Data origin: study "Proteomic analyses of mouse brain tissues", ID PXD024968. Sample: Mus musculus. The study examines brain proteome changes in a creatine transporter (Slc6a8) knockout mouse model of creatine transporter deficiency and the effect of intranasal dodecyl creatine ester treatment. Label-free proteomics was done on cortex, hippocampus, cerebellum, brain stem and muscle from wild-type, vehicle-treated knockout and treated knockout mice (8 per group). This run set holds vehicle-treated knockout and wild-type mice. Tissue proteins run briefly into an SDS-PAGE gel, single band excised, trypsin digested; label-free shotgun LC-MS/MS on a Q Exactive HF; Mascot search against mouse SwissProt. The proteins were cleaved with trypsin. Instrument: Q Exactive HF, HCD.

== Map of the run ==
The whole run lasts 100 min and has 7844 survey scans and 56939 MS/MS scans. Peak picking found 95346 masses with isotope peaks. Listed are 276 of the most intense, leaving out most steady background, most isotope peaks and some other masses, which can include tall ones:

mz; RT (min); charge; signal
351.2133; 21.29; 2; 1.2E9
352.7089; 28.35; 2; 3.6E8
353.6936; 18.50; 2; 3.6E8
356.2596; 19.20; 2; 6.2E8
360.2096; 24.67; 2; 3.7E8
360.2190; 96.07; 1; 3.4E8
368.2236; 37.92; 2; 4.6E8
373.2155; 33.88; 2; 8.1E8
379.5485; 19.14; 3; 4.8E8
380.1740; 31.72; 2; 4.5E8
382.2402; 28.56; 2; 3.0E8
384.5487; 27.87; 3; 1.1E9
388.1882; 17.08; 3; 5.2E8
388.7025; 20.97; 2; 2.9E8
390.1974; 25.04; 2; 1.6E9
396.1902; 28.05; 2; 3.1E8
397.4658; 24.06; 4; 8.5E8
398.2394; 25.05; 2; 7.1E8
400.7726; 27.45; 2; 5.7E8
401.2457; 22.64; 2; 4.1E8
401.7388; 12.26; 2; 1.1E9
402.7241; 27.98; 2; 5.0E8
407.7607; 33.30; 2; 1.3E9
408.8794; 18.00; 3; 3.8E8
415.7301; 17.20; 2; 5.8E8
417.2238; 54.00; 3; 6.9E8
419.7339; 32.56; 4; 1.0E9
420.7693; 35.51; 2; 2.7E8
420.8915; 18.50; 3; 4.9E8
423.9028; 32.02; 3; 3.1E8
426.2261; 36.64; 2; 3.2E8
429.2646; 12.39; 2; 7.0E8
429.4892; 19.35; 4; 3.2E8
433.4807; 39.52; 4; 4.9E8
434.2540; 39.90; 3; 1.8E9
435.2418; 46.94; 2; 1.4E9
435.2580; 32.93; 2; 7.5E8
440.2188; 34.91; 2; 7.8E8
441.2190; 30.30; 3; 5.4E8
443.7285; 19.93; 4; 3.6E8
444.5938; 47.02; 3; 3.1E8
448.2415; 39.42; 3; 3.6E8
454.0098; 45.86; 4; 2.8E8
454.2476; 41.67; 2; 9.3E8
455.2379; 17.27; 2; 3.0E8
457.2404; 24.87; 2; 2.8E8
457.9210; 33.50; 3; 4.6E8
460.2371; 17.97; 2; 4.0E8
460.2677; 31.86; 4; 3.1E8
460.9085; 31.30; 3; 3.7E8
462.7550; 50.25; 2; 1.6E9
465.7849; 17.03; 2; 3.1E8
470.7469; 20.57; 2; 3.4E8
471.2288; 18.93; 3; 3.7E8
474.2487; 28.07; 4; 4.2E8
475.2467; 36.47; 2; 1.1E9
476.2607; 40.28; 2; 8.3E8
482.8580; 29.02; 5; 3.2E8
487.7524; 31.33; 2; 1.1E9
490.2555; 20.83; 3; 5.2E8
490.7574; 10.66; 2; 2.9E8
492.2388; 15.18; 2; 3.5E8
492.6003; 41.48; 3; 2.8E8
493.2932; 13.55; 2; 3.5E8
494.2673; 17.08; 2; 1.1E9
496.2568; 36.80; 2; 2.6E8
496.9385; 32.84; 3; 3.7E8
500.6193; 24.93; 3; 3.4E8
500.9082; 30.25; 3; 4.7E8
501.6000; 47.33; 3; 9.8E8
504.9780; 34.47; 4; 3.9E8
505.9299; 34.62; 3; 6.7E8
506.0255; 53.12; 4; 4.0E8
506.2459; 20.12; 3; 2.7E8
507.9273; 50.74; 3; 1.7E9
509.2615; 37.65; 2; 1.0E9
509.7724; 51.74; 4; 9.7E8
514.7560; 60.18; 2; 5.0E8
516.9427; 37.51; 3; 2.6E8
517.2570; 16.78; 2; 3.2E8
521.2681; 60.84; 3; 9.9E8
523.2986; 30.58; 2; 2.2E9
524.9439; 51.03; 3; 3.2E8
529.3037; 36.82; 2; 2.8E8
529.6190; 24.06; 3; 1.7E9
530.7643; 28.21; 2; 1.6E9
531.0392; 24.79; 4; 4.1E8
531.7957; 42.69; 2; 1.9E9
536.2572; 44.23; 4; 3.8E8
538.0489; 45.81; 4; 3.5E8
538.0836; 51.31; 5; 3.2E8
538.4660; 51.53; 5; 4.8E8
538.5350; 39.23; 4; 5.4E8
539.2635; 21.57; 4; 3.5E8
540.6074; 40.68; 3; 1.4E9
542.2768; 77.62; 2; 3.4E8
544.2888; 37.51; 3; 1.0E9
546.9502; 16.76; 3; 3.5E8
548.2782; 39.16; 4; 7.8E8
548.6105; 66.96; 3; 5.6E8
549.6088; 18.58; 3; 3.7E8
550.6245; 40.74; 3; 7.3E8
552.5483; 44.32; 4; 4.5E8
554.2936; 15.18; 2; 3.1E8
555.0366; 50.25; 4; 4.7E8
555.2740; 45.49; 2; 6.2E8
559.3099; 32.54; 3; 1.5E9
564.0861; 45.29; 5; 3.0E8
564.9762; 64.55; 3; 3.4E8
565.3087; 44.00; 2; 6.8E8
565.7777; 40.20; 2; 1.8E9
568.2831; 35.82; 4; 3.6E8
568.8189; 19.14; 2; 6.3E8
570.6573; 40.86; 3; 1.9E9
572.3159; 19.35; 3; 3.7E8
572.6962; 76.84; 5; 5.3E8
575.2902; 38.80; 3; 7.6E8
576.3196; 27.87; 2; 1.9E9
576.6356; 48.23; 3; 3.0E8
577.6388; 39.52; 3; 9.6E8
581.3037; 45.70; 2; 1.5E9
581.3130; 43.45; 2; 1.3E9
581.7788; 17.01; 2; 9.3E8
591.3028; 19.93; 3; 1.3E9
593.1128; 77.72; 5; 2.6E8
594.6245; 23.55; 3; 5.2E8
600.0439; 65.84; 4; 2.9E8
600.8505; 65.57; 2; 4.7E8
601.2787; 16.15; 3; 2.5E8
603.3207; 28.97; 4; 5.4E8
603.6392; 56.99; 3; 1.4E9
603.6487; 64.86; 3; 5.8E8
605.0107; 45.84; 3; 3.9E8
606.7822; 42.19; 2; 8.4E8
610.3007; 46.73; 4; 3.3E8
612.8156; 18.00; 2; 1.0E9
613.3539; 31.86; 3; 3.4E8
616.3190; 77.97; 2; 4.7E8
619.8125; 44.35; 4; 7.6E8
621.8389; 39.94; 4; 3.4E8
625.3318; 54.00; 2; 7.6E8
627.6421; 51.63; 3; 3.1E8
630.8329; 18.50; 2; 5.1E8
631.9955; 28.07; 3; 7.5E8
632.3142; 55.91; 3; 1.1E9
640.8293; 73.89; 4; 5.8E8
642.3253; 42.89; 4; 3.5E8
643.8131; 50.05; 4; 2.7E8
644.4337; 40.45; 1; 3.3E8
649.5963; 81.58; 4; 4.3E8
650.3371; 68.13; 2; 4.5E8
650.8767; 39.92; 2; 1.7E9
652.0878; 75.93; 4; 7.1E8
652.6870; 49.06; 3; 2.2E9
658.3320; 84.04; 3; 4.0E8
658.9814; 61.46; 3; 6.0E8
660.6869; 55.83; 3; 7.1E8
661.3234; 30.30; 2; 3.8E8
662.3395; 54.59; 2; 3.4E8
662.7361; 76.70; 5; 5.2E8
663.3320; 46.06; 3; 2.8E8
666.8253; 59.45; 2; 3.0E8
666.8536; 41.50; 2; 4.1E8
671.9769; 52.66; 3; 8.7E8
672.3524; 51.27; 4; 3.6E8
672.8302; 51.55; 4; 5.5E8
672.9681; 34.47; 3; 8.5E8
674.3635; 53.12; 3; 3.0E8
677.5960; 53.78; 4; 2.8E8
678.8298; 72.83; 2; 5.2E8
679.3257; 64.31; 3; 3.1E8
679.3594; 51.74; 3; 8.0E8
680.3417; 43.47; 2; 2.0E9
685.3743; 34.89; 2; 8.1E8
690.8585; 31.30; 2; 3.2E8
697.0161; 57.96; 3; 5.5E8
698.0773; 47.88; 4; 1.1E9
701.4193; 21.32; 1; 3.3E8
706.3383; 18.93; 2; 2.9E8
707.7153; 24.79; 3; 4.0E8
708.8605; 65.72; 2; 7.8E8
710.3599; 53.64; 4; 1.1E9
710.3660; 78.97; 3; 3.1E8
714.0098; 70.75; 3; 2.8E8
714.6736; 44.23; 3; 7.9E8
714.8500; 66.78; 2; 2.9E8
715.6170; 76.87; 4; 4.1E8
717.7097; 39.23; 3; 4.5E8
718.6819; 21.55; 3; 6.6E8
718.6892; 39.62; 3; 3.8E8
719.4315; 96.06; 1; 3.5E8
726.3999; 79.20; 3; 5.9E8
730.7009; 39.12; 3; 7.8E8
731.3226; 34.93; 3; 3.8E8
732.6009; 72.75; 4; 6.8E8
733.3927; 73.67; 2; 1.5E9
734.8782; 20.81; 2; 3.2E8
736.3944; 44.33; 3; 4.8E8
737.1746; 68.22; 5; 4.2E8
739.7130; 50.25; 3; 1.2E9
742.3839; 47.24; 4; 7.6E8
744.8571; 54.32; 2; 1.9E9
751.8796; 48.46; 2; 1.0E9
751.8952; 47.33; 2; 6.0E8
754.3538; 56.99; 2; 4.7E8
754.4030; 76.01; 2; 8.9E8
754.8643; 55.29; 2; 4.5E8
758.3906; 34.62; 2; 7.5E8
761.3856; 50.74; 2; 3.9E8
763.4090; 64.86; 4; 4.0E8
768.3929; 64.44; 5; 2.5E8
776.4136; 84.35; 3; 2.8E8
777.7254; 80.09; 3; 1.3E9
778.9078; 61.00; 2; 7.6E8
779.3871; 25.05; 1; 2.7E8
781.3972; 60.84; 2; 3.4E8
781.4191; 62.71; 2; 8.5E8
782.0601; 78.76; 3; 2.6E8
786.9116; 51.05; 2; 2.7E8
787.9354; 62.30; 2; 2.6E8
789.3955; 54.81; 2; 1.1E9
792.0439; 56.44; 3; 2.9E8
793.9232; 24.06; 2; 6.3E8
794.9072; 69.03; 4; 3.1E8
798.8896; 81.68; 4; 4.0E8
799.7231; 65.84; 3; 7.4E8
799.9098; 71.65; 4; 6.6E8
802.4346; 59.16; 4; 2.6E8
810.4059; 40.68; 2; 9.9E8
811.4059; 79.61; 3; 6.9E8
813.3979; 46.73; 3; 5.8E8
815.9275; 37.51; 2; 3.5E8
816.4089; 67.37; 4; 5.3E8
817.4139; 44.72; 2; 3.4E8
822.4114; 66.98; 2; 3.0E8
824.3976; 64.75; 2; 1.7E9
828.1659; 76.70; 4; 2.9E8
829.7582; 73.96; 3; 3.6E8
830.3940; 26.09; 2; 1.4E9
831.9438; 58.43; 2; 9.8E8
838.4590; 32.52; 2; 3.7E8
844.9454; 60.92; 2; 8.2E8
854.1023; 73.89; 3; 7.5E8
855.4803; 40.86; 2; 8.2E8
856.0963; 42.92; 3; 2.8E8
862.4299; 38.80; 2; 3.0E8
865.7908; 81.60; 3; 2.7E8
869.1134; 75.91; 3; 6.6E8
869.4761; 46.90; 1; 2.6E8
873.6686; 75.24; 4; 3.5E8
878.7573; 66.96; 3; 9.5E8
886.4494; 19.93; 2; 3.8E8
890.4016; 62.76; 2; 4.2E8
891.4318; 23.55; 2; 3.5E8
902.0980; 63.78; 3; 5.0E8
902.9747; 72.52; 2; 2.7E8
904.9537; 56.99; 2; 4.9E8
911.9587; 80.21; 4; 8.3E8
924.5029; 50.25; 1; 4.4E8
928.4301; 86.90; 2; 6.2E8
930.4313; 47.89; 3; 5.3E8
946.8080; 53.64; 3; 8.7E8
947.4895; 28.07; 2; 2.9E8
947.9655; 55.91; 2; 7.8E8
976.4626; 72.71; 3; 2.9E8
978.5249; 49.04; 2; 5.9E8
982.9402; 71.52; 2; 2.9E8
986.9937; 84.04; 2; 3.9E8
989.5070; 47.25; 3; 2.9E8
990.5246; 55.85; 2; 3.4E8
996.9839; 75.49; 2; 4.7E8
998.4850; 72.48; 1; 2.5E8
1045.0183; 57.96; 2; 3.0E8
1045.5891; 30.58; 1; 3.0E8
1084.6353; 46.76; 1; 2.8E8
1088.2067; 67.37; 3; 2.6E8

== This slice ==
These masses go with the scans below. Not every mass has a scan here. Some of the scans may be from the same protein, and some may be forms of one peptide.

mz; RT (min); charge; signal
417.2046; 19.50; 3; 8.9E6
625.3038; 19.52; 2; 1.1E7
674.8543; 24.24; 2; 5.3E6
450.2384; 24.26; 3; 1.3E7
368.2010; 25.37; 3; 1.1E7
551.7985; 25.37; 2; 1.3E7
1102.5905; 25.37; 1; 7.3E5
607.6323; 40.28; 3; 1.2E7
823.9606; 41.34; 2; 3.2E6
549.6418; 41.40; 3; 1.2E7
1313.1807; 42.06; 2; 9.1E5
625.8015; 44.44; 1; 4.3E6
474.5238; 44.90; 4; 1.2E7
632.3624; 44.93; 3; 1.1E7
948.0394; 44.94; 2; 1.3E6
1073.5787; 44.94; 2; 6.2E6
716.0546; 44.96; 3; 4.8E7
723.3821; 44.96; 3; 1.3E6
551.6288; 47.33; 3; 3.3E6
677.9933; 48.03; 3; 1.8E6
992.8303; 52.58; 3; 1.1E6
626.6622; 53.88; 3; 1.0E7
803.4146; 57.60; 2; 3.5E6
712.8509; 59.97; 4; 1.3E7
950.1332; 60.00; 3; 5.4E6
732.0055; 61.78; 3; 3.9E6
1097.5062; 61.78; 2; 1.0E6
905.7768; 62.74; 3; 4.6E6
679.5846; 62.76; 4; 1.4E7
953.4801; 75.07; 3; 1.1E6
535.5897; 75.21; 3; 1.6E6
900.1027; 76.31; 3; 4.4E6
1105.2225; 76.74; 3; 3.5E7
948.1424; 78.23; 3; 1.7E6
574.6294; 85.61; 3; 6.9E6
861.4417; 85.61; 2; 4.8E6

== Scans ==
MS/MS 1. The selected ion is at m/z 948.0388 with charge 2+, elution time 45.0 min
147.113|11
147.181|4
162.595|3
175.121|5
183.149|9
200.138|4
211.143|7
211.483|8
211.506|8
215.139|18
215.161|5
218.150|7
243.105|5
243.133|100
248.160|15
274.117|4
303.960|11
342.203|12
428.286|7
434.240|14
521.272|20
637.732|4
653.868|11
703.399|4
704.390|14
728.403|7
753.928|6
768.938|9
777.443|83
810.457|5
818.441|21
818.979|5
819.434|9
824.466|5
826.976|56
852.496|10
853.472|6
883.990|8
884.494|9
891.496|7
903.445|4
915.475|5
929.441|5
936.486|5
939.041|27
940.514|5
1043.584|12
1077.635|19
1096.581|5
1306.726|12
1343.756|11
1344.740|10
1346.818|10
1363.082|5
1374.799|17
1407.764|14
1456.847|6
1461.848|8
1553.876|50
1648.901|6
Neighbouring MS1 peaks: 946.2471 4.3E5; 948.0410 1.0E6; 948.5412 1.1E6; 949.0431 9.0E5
Best hit: IEVPISGRPKPSISWTK [very high, 99%]
Assignments: 147.113 y1, 183.149 internal PI-CO, 211.143 internal PI, 215.139 a2, 243.133 b2, 248.160 y2, 274.117 internal SW, 342.203 b3, 434.240 y3, 521.272 y4, 768.938 y14-NH3(2+), 777.443 y14(2+), 818.441 y7, 824.466 b15(2+), 826.976 y15(2+), 852.496 b8, 891.496 y16(2+), 939.041 p-H2O(2+), 1043.584 y9, 1077.635 b10, 1343.756 y12, 1346.818 a13, 1374.799 b13, 1456.847 y13, 1461.848 b14, 1553.876 y14

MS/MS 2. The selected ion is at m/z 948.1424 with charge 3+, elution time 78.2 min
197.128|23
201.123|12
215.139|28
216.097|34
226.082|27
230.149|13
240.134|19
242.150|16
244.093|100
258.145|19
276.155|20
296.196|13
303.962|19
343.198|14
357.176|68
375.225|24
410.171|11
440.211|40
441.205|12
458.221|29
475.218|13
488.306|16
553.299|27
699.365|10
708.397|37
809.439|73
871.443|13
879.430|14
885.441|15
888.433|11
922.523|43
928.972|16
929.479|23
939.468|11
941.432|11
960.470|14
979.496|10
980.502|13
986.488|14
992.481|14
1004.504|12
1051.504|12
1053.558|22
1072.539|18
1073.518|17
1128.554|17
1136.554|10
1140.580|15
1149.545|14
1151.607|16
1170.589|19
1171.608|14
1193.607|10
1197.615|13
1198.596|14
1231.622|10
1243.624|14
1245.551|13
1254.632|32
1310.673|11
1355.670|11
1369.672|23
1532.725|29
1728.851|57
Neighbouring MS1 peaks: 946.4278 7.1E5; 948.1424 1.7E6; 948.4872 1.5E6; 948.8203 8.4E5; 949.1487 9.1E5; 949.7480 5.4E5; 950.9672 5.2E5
Best hit: NEITLQWTKPVYDGGSMITGYIVEK [high, 90%]
Assignments: 197.128 internal PV, 215.139 internal IT, 216.097 a2, 226.082 b2-H2O, 230.149 internal TK, 242.150 internal LQ, 244.093 b2, 258.145 y2-H2O, 276.155 y2, 343.198 internal TLQ, 357.176 b3, 375.225 y3, 440.211 b4-H2O, 458.221 b4, 475.218 internal PVYD, 488.306 y4, 553.299 b5-H2O, 699.365 b6, 708.397 y6, 809.439 y7, 885.441 b7, 922.523 y8, 928.972 y17(2+), 929.479 y17(2+) 13C, 979.496 y18(2+), 986.488 b8, 1053.558 y9, 1072.539 y19(2+), 1136.554 y20(2+), 1140.580 y10, 1197.615 y11, 1243.624 y22(2+), 1254.632 y12, 1355.670 y24-H2O(2+), 1369.672 y13, 1532.725 y14, 1728.851 y16

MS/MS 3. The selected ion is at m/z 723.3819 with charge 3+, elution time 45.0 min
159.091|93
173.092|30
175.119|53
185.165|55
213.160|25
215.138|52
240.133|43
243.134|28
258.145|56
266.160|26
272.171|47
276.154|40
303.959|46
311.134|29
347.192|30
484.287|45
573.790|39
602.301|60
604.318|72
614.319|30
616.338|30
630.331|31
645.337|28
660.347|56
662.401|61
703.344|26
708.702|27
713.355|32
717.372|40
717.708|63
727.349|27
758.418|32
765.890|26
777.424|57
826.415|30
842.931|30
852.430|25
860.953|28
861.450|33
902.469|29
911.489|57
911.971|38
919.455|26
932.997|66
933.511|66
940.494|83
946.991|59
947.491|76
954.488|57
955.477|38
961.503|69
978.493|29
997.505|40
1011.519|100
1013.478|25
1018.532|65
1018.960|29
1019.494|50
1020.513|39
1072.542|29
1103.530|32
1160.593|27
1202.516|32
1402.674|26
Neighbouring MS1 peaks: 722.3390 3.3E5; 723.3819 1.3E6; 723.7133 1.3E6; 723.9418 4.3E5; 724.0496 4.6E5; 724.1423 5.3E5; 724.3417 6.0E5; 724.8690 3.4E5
Best hit: unknown

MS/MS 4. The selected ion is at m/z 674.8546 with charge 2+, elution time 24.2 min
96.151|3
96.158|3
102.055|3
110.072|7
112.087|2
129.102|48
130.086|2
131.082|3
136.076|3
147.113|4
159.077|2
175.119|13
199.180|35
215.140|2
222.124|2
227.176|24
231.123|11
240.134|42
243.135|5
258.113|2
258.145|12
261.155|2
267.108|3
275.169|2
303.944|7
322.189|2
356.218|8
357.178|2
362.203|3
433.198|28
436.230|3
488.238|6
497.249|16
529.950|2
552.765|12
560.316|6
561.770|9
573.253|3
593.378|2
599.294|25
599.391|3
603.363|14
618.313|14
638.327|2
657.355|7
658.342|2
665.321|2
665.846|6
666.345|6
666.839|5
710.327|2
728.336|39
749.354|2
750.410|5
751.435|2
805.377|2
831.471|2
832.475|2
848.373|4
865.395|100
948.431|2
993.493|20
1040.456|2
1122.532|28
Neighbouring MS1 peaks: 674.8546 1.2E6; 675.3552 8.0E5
Best hit: LLEKHEYNFR [very high, 99%]
Assignments: 102.055 immonium E, 110.072 immonium H, 112.087 immonium R-NH3, 136.076 immonium Y, 175.119 y1, 199.180 a2, 215.140 internal LE-CO, 227.176 b2, 240.134 internal EK-H2O, 243.135 internal LE, 258.145 internal EK, 267.108 internal HE, 322.189 y2, 356.218 b3, 433.198 y6(2+), 436.230 y3, 488.238 y7-H2O(2+), 497.249 y7(2+), 552.765 y8-H2O(2+), 561.770 y8(2+), 599.294 y4, 603.363 b5-H2O, 618.313 y9(2+), 665.846 p-H2O(2+), 666.345 p-NH3(2+), 710.327 y5-H2O, 728.336 y5, 750.410 b6, 848.373 y6-NH3, 865.395 y6, 993.493 y7, 1122.532 y8

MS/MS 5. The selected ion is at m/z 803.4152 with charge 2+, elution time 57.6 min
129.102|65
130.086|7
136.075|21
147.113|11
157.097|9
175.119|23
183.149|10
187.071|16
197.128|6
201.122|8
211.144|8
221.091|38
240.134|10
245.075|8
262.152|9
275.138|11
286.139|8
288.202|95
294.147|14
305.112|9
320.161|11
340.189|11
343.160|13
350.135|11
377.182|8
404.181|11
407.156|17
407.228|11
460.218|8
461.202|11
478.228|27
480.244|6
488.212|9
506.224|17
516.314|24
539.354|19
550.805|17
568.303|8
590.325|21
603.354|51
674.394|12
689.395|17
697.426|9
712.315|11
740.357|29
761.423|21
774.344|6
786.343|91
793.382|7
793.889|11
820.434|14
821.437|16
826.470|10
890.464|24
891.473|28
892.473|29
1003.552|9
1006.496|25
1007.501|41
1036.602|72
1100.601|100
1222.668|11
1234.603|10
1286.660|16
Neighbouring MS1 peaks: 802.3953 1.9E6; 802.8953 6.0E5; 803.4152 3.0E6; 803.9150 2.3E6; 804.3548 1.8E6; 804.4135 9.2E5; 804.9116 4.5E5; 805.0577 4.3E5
Best hit: YGVGEPLESAPVLM(ox)K [very high, 99%]
Assignments: 129.102 y1-H2O, 130.086 y1-NH3, 136.075 immonium Y, 147.113 y1, 221.091 b2, 286.139 internal VGE, 294.147 y2, 320.161 b3, 340.189 internal EPL, 343.160 internal GVGE, 377.182 b4, 407.228 y3, 478.228 a5, 488.212 b5-H2O, 506.224 b5, 539.354 y5-CH4SO, 550.805 y10(2+), 603.354 y5, 674.394 y6, 697.426 y7-CH4SO, 761.423 y7, 826.470 y8-CH4SO, 890.464 y8, 1003.552 y9, 1036.602 y10-CH4SO, 1100.601 y10, 1222.668 y12-CH4SO, 1286.660 y12

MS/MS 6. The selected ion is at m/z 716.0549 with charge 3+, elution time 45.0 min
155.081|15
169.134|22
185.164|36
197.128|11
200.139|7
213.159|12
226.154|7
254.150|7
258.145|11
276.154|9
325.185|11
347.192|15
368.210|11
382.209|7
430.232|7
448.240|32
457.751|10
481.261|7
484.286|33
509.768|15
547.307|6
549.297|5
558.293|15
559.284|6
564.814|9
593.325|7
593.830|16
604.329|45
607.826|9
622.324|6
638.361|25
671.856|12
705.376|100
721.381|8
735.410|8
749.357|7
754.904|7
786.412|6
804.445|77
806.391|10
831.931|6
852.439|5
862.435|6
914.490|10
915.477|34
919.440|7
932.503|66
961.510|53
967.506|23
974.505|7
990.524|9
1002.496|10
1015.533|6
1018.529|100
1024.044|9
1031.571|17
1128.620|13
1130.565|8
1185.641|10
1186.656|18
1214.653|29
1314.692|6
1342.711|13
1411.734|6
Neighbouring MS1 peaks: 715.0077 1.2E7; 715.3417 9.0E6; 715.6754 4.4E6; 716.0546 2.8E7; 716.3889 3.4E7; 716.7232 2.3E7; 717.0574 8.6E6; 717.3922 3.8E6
Best hit: VLDRPGPPEGPVQVTGVTAEK [very high, 99%]
Assignments: 155.081 internal PG, 169.134 internal PV-CO, 185.164 a2, 197.128 internal PV, 213.159 b2, 254.150 internal GPV, 258.145 y2-H2O, 276.154 y2, 325.185 internal PVQ, 347.192 y3, 368.210 b7(2+), 382.209 internal GPVQ, 430.232 y4-H2O, 448.240 y4, 457.751 y9-H2O(2+), 481.261 b9(2+), 484.286 b4, 509.768 b10(2+), 547.307 y5, 549.297 b11-H2O(2+), 558.293 b11(2+), 564.814 y11(2+), 593.325 y12(2+), 604.329 y6, 607.826 b12(2+), 638.361 b6, 671.856 b13(2+), 705.376 y7, 735.410 b7, 754.904 y15(2+), 804.445 y8, 831.931 y17(2+), 914.490 y9-H2O, 915.477 y9-NH3, 932.503 y9, 961.510 b9, 967.506 y19(2+), 1015.533 y20-NH3(2+), 1018.529 b10, 1024.044 y20(2+), 1031.571 y10, 1128.620 y11, 1185.641 y12, 1186.656 a12, 1214.653 b12, 1314.692 y13, 1342.711 b13, 1411.734 y14

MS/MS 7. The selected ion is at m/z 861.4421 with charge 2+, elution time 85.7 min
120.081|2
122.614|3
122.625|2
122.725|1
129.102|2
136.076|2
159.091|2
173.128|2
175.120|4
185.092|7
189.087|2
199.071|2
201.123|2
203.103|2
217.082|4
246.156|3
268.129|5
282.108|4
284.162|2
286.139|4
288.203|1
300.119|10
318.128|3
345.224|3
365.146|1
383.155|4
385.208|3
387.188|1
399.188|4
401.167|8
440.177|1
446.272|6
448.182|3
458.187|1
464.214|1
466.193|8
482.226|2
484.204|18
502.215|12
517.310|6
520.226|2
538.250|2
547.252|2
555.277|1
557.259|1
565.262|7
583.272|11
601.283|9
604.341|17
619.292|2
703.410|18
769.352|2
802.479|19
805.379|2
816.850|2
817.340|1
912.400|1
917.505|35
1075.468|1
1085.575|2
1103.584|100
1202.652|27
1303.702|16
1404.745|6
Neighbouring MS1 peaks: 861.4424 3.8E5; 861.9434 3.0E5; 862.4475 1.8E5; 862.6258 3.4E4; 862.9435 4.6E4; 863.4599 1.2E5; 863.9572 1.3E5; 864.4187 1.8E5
Best hit: DTTTTVWDVVSATVAR [very high, 99%]
Assignments: 159.091 immonium W, 173.128 internal TV-CO, 175.120 y1, 185.092 internal TT-H2O, 189.087 a2, 199.071 b2-H2O, 201.123 internal TV, 203.103 internal TT, 217.082 b2, 246.156 y2, 300.119 b3-H2O, 318.128 b3, 345.224 y3, 401.167 b4-H2O, 446.272 y4, 502.215 b5-H2O, 517.310 y5, 520.226 b5, 601.283 b6-H2O, 604.341 y6, 619.292 b6, 703.410 y7, 802.479 y8, 805.379 b7, 917.505 y9, 1085.575 y10-H2O, 1103.584 y10, 1202.652 y11, 1303.702 y12, 1404.745 y13

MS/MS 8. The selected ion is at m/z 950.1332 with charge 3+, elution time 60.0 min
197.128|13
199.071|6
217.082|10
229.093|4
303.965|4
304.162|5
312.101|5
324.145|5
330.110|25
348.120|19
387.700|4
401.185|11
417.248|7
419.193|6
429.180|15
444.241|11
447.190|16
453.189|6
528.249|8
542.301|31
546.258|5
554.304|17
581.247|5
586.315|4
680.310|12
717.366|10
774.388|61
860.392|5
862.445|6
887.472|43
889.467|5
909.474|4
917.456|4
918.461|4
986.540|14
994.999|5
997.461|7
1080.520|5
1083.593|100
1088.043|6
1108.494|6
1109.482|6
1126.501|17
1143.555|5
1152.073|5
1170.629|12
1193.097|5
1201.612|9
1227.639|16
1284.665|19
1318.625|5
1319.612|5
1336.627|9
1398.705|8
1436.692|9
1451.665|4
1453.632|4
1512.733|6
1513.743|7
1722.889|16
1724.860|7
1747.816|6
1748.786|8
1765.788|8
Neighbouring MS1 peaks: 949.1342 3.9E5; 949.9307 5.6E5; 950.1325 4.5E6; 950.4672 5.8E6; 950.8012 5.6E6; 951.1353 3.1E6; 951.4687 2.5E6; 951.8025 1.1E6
Best hit: ESMVVQWHEPINNGGSPVIGYHLER [very high, 99%]
Assignments: 197.128 internal PV, 199.071 b2-H2O, 217.082 b2, 229.093 internal NN, 304.162 y2, 324.145 internal WH, 330.110 b3-H2O, 348.120 b3, 387.700 y6(2+), 417.248 y3, 419.193 a4, 429.180 b4-H2O, 444.241 y7(2+), 447.190 b4, 453.189 internal WHE, 528.249 b5-H2O, 542.301 y9(2+), 546.258 b5, 554.304 y4, 581.247 internal QWHE, 717.366 y5, 774.388 y6, 860.392 b7, 887.472 y7, 917.456 y17-H2O(2+), 986.540 y8, 994.999 y18(2+), 997.461 b8, 1083.593 y9, 1088.043 y19(2+), 1108.494 b9-H2O, 1109.482 b9-NH3, 1126.501 b9, 1143.555 y20-NH3(2+), 1152.073 y20(2+), 1170.629 y10, 1193.097 y21-NH3(2+), 1201.612 y21(2+), 1227.639 y11, 1284.665 y12, 1318.625 b11-H2O, 1319.612 b11-NH3, 1336.627 b11, 1398.705 y13, 1512.733 y14, 1513.743 y14 13C, 1722.889 y16, 1747.816 b16-H2O, 1748.786 b16-NH3, 1765.788 b16

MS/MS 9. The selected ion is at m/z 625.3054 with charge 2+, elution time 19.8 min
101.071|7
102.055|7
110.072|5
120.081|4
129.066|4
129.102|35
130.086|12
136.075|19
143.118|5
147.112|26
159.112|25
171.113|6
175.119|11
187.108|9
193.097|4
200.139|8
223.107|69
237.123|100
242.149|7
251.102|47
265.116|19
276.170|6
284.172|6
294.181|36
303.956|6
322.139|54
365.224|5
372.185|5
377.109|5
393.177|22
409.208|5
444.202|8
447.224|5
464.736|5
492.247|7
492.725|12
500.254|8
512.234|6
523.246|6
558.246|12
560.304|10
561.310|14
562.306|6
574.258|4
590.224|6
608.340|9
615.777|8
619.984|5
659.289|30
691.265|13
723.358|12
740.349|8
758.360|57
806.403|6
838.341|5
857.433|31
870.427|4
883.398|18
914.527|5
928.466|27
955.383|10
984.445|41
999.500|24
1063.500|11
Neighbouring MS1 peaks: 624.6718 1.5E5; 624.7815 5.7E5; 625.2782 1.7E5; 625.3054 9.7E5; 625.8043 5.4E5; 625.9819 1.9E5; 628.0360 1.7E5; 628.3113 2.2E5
Best hit: SYAAVVTNC(cam)HK [very high, 99%]
Assignments: 110.072 immonium H, 129.102 y1-H2O, 130.086 y1-NH3, 136.075 immonium Y, 143.118 internal AV-CO, 147.112 y1, 171.113 internal AV, 223.107 a2, 242.149 internal AAV, 251.102 b2, 284.172 y2, 322.139 b3, 393.177 b4, 444.202 y3, 464.736 y8(2+), 492.247 b5, 500.254 y9(2+), 558.246 y4, 659.289 y5, 740.349 y6-H2O, 758.360 y6, 806.403 b8, 857.433 y7, 928.466 y8, 999.500 y9

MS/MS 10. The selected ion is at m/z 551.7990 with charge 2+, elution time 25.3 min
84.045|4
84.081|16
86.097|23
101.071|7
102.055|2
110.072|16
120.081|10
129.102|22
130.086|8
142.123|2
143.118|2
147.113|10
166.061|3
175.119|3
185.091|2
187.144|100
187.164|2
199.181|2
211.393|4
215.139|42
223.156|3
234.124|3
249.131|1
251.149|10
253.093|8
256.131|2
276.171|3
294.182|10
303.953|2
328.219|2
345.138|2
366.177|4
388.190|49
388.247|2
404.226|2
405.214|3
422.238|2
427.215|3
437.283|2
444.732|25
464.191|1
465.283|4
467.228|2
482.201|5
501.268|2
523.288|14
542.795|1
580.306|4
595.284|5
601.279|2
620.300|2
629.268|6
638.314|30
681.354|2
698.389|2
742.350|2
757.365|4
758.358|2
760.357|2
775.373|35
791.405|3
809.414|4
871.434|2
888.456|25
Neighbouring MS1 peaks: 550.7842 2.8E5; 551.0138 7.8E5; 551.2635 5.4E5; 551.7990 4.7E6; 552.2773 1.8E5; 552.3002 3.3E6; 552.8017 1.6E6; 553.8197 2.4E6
Best hit: TIIHDTQFK [very high, 99%]
Assignments: 84.045 immonium Q-NH3, 84.081 immonium K-NH3, 86.097 immonium L/I, 101.071 immonium Q, 110.072 immonium H, 120.081 immonium F, 129.102 y1-H2O, 130.086 y1-NH3, 147.113 y1, 187.144 a2, 215.139 b2, 223.156 internal IH-CO, 251.149 internal IH, 253.093 internal HD, 276.171 y2-H2O, 294.182 y2, 328.219 b3, 345.138 internal DTQ, 366.177 internal IHD, 388.190 y6(2+), 404.226 y3-H2O, 405.214 b7(2+), 422.238 y3, 437.283 a4, 444.732 y7(2+), 465.283 b4, 467.228 internal IHDT, 482.201 internal HDTQ, 501.268 y8(2+), 523.288 y4, 542.795 p-H2O(2+), 580.306 b5, 620.300 y5-H2O, 638.314 y5, 681.354 b6, 757.365 y6-H2O, 775.373 y6, 791.405 b7-H2O, 809.414 b7, 871.434 y7-NH3, 888.456 y7

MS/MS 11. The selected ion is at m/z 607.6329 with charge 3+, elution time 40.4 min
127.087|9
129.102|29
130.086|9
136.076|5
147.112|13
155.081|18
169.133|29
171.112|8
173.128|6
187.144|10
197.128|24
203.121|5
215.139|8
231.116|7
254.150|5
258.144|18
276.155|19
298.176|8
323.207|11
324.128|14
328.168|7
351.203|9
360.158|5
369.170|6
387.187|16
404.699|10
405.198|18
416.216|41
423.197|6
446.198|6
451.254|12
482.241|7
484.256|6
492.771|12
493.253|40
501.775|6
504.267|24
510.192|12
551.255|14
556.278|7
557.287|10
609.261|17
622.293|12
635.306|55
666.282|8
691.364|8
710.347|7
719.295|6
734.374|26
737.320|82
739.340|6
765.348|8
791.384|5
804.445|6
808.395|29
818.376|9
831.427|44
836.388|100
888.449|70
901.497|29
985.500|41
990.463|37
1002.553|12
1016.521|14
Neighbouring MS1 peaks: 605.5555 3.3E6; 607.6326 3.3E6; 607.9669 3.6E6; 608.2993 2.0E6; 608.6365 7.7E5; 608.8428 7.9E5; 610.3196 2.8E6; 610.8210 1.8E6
Best hit: AGVGEHADVPGPVMVEEK [very high, 99%]
Assignments: 127.087 internal PG-CO, 129.102 y1-H2O, 130.086 y1-NH3, 147.112 y1, 155.081 internal PG, 169.133 internal VP-CO, 197.128 internal VP, 203.121 internal VM-CO, 231.116 internal VM, 254.150 internal VPG, 258.144 y2-H2O, 276.155 y2, 324.128 internal GEH, 328.168 internal PVM, 351.203 internal VPGP, 360.158 b8-H2O(2+), 387.187 y3-H2O, 405.198 y3, 416.216 y7(2+), 423.197 internal VGEH, 482.241 internal PGPVM, 493.253 y9(2+), 504.267 y4, 551.255 b6, 556.278 internal PVMVE, 622.293 b7, 635.306 y5, 734.374 y6, 737.320 b8, 808.395 a9, 818.376 b9-H2O, 831.427 y7, 836.388 b9, 888.449 y8, 985.500 y9, 990.463 b11

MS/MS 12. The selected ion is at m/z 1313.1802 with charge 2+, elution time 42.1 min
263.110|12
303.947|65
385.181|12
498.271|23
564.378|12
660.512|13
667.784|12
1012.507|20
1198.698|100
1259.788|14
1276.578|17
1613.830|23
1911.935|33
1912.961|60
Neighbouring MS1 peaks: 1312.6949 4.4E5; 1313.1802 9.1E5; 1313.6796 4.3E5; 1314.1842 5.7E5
Best hit: NAAGAISKPSDSTGPITAKDEVELPR via the M+1 peak [low, 60%]
Assignments: 385.181 b5, 498.271 b6, 1012.507 b11, 1911.935 y18

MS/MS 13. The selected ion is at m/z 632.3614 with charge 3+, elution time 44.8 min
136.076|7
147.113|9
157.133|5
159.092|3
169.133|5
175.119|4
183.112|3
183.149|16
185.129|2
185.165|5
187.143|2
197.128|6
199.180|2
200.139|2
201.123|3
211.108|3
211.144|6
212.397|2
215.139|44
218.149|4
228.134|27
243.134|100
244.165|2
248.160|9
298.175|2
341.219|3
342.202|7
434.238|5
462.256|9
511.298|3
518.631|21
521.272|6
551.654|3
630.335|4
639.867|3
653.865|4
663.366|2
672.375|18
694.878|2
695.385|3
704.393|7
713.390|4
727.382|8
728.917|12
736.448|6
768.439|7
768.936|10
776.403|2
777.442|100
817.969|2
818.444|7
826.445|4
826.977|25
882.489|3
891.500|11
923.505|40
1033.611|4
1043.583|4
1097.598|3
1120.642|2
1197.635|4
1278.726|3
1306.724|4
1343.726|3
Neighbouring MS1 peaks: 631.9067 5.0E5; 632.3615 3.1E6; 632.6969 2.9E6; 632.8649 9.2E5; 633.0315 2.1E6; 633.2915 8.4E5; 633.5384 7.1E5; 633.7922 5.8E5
The same neutral mass as scan 1, in a different charge state and at about the same time. Recurring here: scan 1's y2, y3, y4, y7, y9, y14(2+), y15(2+) and y16(2+).
Best hit: IEVPISGRPKPSISWTK [very high, 99%]
Assignments: 147.113 y1, 159.092 immonium W, 169.133 internal VP-CO, 183.112 internal IS-H2O, 183.149 internal PI-CO, 197.128 internal VP, 201.123 internal IS, 211.144 internal PI, 215.139 a2, 243.134 b2, 248.160 y2, 298.175 internal PIS, 342.202 b3, 434.238 y3, 511.298 internal PISGR, 518.631 y14(3+), 521.272 y4, 551.654 y15(3+), 663.366 y12-H2O(2+), 672.375 y12(2+), 728.917 y13(2+), 768.439 y14-H2O(2+), 768.936 y14-NH3(2+), 777.442 y14(2+), 817.969 y15-H2O(2+), 818.444 y7, 826.977 y15(2+), 882.489 y16-H2O(2+), 891.500 y16(2+), 1043.583 y9

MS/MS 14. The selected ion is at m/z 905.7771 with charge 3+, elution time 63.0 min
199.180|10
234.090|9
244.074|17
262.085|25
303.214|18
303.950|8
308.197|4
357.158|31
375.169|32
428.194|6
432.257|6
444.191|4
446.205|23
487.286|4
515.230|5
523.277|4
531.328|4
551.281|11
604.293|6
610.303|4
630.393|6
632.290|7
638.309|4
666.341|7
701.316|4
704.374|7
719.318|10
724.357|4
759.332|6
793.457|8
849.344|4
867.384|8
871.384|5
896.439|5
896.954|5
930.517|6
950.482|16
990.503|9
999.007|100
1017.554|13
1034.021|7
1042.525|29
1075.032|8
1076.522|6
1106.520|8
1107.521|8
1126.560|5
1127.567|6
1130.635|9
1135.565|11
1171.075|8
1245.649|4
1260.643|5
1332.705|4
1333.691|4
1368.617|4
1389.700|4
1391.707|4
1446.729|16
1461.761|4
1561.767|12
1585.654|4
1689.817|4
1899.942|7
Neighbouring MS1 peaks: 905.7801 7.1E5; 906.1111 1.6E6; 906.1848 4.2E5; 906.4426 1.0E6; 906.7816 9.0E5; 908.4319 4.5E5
Best hit: C(cam)TLAWSPPLQDGGSDISHYVVEKR [very high, 99%]
Assignments: 234.090 a2, 244.074 b2-H2O, 262.085 b2, 303.214 y2, 308.197 internal PPL, 357.158 b3-H2O, 375.169 b3, 428.194 b4-H2O, 432.257 y3, 446.205 b4, 531.328 y4, 551.281 internal PPLQD, 604.293 a5, 630.393 y5, 632.290 b5, 701.316 b6-H2O, 719.318 b6, 793.457 y6, 930.517 y7, 950.482 y17(2+), 990.503 y18-NH3(2+), 999.007 y18(2+), 1017.554 y8, 1034.021 y19-NH3(2+), 1042.525 y19(2+), 1126.560 y20-H2O(2+), 1130.635 y9, 1135.565 y20(2+), 1171.075 y21(2+), 1245.649 y10, 1332.705 y11, 1389.700 y12, 1446.729 y13, 1561.767 y14, 1689.817 y15, 1899.942 y17

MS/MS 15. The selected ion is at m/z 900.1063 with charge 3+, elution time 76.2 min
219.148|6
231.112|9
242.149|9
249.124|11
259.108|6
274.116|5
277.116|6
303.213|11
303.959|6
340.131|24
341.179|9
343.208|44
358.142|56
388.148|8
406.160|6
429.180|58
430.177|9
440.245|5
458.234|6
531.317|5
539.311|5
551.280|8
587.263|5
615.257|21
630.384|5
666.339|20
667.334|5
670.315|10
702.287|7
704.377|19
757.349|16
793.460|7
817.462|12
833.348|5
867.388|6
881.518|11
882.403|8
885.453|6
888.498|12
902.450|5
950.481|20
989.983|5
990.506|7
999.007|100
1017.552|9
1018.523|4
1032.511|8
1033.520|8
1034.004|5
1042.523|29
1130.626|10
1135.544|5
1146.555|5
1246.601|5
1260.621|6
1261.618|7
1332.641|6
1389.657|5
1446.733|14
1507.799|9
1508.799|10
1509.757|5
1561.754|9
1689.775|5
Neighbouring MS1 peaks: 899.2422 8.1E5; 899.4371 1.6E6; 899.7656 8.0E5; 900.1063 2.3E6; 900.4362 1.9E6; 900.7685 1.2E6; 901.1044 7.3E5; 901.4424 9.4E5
Against scan 14, this peptide measures about 17.01 Da lighter. The peaks in common include scan 14's y6, y8, y9, y13, y14, y17(2+), y18(2+) and y19(2+).
Best hit: C(pyrocam)TLAWSPPLQDGGSDISHYVVEKR [moderate, 70%]
Assignments: 242.149 internal LQ, 274.116 internal WS, 303.213 y2, 340.131 b3-H2O, 358.142 b3, 429.180 b4, 531.317 y4, 551.280 internal PPLQD, 587.263 a5, 615.257 b5, 630.384 y5, 702.287 b6, 793.460 y6, 950.481 y17(2+), 999.007 y18(2+), 1017.552 y8, 1033.520 y19-H2O(2+), 1034.004 y19-NH3(2+), 1042.523 y19(2+), 1130.626 y9, 1446.733 y13, 1561.754 y14

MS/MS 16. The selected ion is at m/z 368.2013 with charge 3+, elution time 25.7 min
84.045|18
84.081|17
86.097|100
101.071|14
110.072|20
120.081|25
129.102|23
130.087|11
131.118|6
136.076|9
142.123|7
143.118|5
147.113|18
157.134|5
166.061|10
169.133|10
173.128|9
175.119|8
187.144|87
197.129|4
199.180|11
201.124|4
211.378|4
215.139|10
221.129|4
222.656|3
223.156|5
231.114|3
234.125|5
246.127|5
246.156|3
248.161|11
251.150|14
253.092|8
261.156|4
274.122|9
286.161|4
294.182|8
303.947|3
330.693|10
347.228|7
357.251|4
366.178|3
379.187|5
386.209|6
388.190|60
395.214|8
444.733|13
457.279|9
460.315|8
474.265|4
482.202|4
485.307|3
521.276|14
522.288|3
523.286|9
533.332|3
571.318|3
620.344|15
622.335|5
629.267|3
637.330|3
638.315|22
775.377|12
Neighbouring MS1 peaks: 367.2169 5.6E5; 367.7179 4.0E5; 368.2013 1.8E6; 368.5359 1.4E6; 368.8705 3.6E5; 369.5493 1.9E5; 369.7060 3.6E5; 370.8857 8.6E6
The same neutral mass as scan 10, at another charge and at about the same time. Shared peaks include scan 10's b2, y1, y2, y4, y5, y6, y6(2+) and y7(2+).
Best hit: TIIHDTQFK [very high, 99%]
Assignments: 84.045 immonium Q-NH3, 84.081 immonium K-NH3, 86.097 immonium L/I, 101.071 immonium Q, 110.072 immonium H, 120.081 immonium F, 129.102 y1-H2O, 130.087 y1-NH3, 147.113 y1, 187.144 a2, 197.129 b2-H2O, 215.139 b2, 223.156 internal IH-CO, 251.150 internal IH, 253.092 internal HD, 294.182 y2, 366.178 internal IHD, 379.187 y6-H2O(2+), 388.190 y6(2+), 444.733 y7(2+), 482.202 internal HDTQ, 523.286 y4, 638.315 y5, 775.377 y6

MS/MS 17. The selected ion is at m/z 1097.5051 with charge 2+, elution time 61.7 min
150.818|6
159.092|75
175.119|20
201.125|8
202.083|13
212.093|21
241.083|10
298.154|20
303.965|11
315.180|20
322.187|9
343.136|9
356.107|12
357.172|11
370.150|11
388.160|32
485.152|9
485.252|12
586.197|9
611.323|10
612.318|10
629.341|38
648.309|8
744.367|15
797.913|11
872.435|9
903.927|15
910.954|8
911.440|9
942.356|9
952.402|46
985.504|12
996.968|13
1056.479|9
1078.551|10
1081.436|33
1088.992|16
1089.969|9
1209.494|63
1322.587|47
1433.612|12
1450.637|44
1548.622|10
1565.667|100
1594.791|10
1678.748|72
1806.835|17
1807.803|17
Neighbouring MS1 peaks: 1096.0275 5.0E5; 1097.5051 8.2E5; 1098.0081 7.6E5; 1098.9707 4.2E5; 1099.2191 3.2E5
Best hit: NSWKIDQLQEGC(cam)SYYFR [very high, 99%]
Assignments: 159.092 immonium W, 175.119 y1, 202.083 b2, 315.180 internal WK, 322.187 y2, 370.150 b3-H2O, 388.160 b3, 485.252 y3, 611.323 b5-H2O, 612.318 b5-NH3, 629.341 b5, 648.309 y4, 744.367 b6, 872.435 b7, 903.927 y14(2+), 952.402 y7, 985.504 b8, 996.968 y15(2+), 1081.436 y8, 1088.992 p-NH3(2+), 1209.494 y9, 1322.587 y10, 1433.612 y11-NH3, 1450.637 y11, 1548.622 y12-NH3, 1565.667 y12, 1678.748 y13, 1806.835 y14

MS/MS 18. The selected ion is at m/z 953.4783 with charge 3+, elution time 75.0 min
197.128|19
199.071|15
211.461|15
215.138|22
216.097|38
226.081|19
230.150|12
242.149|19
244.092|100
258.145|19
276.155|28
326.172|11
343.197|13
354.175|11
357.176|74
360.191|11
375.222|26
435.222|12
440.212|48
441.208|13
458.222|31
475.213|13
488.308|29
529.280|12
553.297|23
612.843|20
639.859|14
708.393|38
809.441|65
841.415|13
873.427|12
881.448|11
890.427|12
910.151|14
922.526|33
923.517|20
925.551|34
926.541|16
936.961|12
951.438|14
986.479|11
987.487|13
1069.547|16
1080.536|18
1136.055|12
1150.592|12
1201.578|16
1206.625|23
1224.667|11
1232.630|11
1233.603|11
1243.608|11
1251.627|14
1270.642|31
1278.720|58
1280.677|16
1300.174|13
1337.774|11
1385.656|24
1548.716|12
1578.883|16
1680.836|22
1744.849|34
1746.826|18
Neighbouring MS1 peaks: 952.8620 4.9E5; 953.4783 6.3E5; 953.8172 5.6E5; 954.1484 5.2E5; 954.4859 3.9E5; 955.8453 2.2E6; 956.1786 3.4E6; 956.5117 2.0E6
Against scan 2, the neutral mass is about 16.01 Da heavier. The peaks in common include that scan's b4, b8, y2, y3, y4, y6, y7 and y8. Moved by the same mass: that scan's y9 to 1069.547, y12 to 1270.642, y13 to 1385.656, y14 to 1548.716, y16 to 1744.849.
Best hit: NEITLQWTKPVYDGGSM(ox)ITGYIVEK [very high, 99%]
Assignments: 197.128 internal PV, 215.138 internal IT, 216.097 a2, 226.081 b2-H2O, 230.150 internal TK, 242.149 internal LQ, 244.092 b2, 258.145 y2-H2O, 276.155 y2, 343.197 internal TLQ, 357.176 b3, 360.191 internal PVY, 375.222 y3, 435.222 internal ITGY, 440.212 b4-H2O, 458.222 b4, 488.308 y4, 529.280 internal TLQW, 553.297 b5-H2O, 708.393 y6, 809.441 y7, 922.526 y8, 936.961 y17(2+), 986.479 b8, 987.487 y18(2+), 1069.547 y9, 1080.536 y19(2+), 1136.055 y20-NH3(2+), 1233.603 b22-H2O(2+), 1251.627 y22(2+), 1270.642 y12, 1385.656 y13, 1548.716 y14, 1680.836 y16-CH4SO, 1744.849 y16

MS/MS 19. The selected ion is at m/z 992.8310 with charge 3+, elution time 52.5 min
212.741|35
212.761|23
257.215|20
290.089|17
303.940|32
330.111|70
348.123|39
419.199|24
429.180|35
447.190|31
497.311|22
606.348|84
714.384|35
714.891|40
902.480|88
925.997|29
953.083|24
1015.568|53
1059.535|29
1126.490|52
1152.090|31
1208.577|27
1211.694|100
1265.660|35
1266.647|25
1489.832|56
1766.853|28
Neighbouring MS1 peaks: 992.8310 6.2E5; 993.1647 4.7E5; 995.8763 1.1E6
Relative to scan 8, this peptide measures about 128.09 Da heavier. Recurring here: scan 8's b3, b4 and b9. Shifted by that mass, divided by the ion's charge: scan 8's y6 to 902.480 (y7 here), y7 to 1015.568 (y8 here), y9 to 1211.694 (y10 here), y9(2+) to 606.348 (y10(2+) here), y19(2+) to 1152.090 (y20(2+) here).
Best hit: ESMVVQWHEPINNGGSPVIGYHLERK [high, 90%]
Assignments: 330.111 b3-H2O, 348.123 b3, 419.199 a4, 429.180 b4-H2O, 447.190 b4, 606.348 y10(2+), 902.480 y7, 925.997 y17(2+), 1015.568 y8, 1126.490 b9, 1152.090 y20(2+), 1211.694 y10, 1265.660 y22(2+)

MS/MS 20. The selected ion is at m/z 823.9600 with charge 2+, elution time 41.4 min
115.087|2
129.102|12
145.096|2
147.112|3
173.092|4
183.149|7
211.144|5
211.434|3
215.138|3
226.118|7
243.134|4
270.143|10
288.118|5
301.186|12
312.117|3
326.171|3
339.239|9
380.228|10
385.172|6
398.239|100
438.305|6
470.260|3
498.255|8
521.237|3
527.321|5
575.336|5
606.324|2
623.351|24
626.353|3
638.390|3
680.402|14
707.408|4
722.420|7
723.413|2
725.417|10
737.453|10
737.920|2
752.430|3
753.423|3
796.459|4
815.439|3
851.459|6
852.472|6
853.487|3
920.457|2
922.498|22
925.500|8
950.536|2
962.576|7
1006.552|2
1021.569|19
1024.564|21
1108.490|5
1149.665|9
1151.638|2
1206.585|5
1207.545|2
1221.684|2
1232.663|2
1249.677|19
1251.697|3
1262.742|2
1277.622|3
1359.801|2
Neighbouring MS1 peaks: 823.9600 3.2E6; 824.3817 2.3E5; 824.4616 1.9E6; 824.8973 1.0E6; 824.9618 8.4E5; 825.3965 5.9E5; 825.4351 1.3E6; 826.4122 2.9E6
Best hit: TADPIKVAEVPQPPGK [very high, 99%]
Assignments: 129.102 y1-H2O, 145.096 a2, 147.112 y1, 173.092 b2, 183.149 internal PI-CO, 211.144 internal PI, 226.118 internal PQ, 288.118 b3, 301.186 y3, 326.171 internal DPI, 339.239 internal PIK, 380.228 y4-H2O, 385.172 b4, 398.239 y4, 438.305 internal PIKV, 470.260 a5, 498.255 b5, 575.336 y11(2+), 606.324 y6-NH3, 623.351 y6, 626.353 b6, 638.390 internal PIKVAE, 680.402 y13(2+), 707.408 b7-H2O, 722.420 y7, 725.417 b7, 737.920 y14(2+), 796.459 b8, 815.439 p-NH3(2+), 851.459 y8, 922.498 y9, 925.500 b9, 1006.552 b10-H2O, 1021.569 y10, 1024.564 b10, 1149.665 y11, 1221.684 a12, 1232.663 b12-NH3, 1249.677 b12, 1262.742 y12, 1359.801 y13

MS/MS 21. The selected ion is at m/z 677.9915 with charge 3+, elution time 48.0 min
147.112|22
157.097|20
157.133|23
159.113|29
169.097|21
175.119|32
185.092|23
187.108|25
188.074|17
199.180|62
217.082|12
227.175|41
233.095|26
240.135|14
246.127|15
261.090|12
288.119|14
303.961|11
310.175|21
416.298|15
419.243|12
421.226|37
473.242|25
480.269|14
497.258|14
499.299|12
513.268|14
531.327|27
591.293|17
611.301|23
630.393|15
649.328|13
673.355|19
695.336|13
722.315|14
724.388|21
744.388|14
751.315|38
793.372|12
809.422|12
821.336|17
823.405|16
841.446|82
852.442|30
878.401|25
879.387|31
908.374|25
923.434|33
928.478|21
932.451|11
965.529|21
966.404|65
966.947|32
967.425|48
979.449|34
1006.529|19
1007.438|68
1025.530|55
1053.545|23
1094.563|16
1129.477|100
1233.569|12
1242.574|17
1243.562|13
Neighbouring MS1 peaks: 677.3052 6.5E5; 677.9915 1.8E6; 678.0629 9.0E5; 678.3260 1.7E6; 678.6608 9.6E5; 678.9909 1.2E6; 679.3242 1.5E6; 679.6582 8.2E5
Best hit: VSAENAAGVGEPSPATVYYK with a sodium ion in place of a proton (+21.982 Da); the site is not settled [high, 90%]
Assignments: 147.112 y1, 159.113 a2, 169.097 b2-H2O, 187.108 b2, 240.135 b3-H2O, 288.119 internal SAE, 310.175 y2, 421.226 y7(2+), 473.242 y3, 513.268 y9(2+), 673.355 y5, 695.336 y13(2+), 744.388 y6, 841.446 y7, 923.434 y18(2+), 928.478 y8, 966.947 y19(2+), 979.449 a11, 1007.438 b11, 1025.530 y9, 1233.569 y11

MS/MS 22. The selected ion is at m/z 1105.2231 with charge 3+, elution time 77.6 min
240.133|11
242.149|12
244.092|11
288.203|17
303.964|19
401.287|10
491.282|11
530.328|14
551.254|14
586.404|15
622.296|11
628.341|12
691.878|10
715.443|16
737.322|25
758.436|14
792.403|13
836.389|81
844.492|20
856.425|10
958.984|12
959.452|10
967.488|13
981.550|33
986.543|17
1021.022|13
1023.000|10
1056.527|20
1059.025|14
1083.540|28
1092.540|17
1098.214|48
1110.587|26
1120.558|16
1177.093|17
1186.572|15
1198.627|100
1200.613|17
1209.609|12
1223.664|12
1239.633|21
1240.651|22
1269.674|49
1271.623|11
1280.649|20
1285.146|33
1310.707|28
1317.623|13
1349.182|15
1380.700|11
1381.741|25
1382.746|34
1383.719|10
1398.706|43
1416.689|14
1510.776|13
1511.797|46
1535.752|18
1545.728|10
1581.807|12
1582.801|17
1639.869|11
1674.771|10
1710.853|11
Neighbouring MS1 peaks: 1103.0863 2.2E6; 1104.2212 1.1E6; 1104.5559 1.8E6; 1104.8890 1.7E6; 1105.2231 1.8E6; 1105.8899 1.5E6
Against scan 11, the neutral mass is about 1492.77 Da heavier. The peaks in common include scan 11's b6, b7, b8 and b9. Moved by the same mass, divided by the ion's charge: scan 11's y1 to 1639.869 (y14 here), y9(2+) to 1239.633 (y22(2+) here).
Best hit: AGVGEHADVPGPVMVEEKLEAPDIDLDLELR [very high, 99%]
Assignments: 288.203 y2, 530.328 y4, 551.254 b6, 622.296 b7, 737.322 b8, 758.436 y6, 836.389 b9, 986.543 y8, 1023.000 b20(2+), 1186.572 b13, 1198.627 y10, 1239.633 y22(2+), 1269.674 y11, 1280.649 y23-NH3(2+), 1317.623 b14, 1380.700 y12-H2O, 1398.706 y12, 1416.689 b15, 1511.797 y13, 1545.728 b16, 1639.869 y14, 1674.771 b17
Probably co-isolated: QIDQEKSELQASLEEAEASLEHEEGKILR [z=3] - 242.149 b2, 401.287 y3, 586.404 y5, 715.443 y6, 981.550 y8, 1110.587 y9, 1223.664 y10, 1310.707 y11, 1381.741 y12, 1510.776 y13, 1710.853 y15

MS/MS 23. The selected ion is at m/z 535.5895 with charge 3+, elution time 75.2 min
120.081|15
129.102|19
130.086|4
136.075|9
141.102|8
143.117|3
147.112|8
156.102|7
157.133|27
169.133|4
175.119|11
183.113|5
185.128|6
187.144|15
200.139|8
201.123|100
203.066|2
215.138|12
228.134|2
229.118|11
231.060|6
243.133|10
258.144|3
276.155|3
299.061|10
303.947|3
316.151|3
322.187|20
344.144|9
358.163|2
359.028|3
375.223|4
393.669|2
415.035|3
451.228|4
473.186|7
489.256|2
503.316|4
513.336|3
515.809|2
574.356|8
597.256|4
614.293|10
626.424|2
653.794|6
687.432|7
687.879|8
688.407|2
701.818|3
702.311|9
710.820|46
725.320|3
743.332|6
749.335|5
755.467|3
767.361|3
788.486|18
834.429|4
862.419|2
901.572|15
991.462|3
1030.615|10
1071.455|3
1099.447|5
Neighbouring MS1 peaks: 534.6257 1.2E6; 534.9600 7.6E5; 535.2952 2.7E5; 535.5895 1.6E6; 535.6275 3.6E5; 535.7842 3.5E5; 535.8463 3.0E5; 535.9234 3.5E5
Best hit: ALNLEEGIEYEFR plus a sodium ion in place of a proton (+21.982 Da), site not determined [high, 90%]
Assignments: 120.081 immonium F, 136.075 immonium Y, 157.133 a2, 175.119 y1, 185.128 b2, 322.187 y2, 451.228 y3, 597.256 y9(2+), 614.293 y4, 653.794 y10(2+), 701.818 y11-H2O(2+), 702.311 y11-NH3(2+), 710.820 y11(2+), 725.320 y5-H2O, 743.332 y5, 749.335 b7, 767.361 y12(2+), 834.429 a8, 862.419 b8, 991.462 b9

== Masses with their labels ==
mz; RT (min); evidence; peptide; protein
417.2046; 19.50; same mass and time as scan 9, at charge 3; SYAAVVTNC(cam)HK; Ttn
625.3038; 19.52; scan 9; SYAAVVTNC(cam)HK; Ttn
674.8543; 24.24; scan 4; LLEKHEYNFR; Ttn
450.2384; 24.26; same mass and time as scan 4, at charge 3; LLEKHEYNFR; Ttn
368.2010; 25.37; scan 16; TIIHDTQFK; Ttn
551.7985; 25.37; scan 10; TIIHDTQFK; Ttn
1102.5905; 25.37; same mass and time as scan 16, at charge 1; TIIHDTQFK; Ttn
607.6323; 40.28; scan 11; AGVGEHADVPGPVMVEEK; Ttn
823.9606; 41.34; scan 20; TADPIKVAEVPQPPGK; Ttn
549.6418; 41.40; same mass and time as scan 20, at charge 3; TADPIKVAEVPQPPGK; Ttn
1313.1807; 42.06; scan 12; NAAGAISKPSDSTGPITAKDEVELPR via the M+1 peak (uncertain); Ttn, if the peptide is right
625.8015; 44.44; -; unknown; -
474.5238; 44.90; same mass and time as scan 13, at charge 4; IEVPISGRPKPSISWTK; Ttn
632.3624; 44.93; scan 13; IEVPISGRPKPSISWTK; Ttn
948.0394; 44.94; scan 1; IEVPISGRPKPSISWTK; Ttn
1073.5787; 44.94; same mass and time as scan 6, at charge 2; VLDRPGPPEGPVQVTGVTAEK; Ttn
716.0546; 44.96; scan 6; VLDRPGPPEGPVQVTGVTAEK; Ttn
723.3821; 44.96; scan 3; unknown; -
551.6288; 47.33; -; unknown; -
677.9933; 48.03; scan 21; VSAENAAGVGEPSPATVYYK and a sodium ion in place of a proton (+21.982 Da), position not fixed by the fragments; Ttn
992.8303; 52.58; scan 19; ESMVVQWHEPINNGGSPVIGYHLERK; Ttn
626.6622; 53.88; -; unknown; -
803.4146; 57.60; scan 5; YGVGEPLESAPVLM(ox)K; Ttn
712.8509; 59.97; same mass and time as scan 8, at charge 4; ESMVVQWHEPINNGGSPVIGYHLER; Ttn
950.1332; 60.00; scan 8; ESMVVQWHEPINNGGSPVIGYHLER; Ttn
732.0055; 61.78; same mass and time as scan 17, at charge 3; NSWKIDQLQEGC(cam)SYYFR; Ttn
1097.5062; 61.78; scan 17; NSWKIDQLQEGC(cam)SYYFR; Ttn
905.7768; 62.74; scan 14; C(cam)TLAWSPPLQDGGSDISHYVVEKR; Ttn
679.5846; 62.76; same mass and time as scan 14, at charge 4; C(cam)TLAWSPPLQDGGSDISHYVVEKR; Ttn
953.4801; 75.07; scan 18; NEITLQWTKPVYDGGSM(ox)ITGYIVEK; Ttn
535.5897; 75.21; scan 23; ALNLEEGIEYEFR with a sodium ion in place of a proton (+21.982 Da); the site is not settled; Ttn
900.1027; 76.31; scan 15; C(pyrocam)TLAWSPPLQDGGSDISHYVVEKR (uncertain); Ttn, if the peptide is right
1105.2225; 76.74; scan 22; AGVGEHADVPGPVMVEEKLEAPDIDLDLELR; Ttn
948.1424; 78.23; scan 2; NEITLQWTKPVYDGGSMITGYIVEK; Ttn
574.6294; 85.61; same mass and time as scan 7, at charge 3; DTTTTVWDVVSATVAR; Ttn
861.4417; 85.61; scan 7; DTTTTVWDVVSATVAR; Ttn

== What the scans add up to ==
- Scans 1, 2, 4, 5, 6, 7, 8, 9, 10, 11, 13, 14, 16, 17, 18, 19, 20, 21, 22 and 23: 17 peptides of Titin (Ttn, A2ASS6). These scans cover residues 24692-24701, 24708-24738, 24868-24895, 24910-24925, 25038-25054, 25153-25168, 25226-25251, 25264-25285, 25324-25348, 25504-25548, 25588-25602 and 25682-25701 of its 35213 residues. Scans 12 and 15 may belong here too.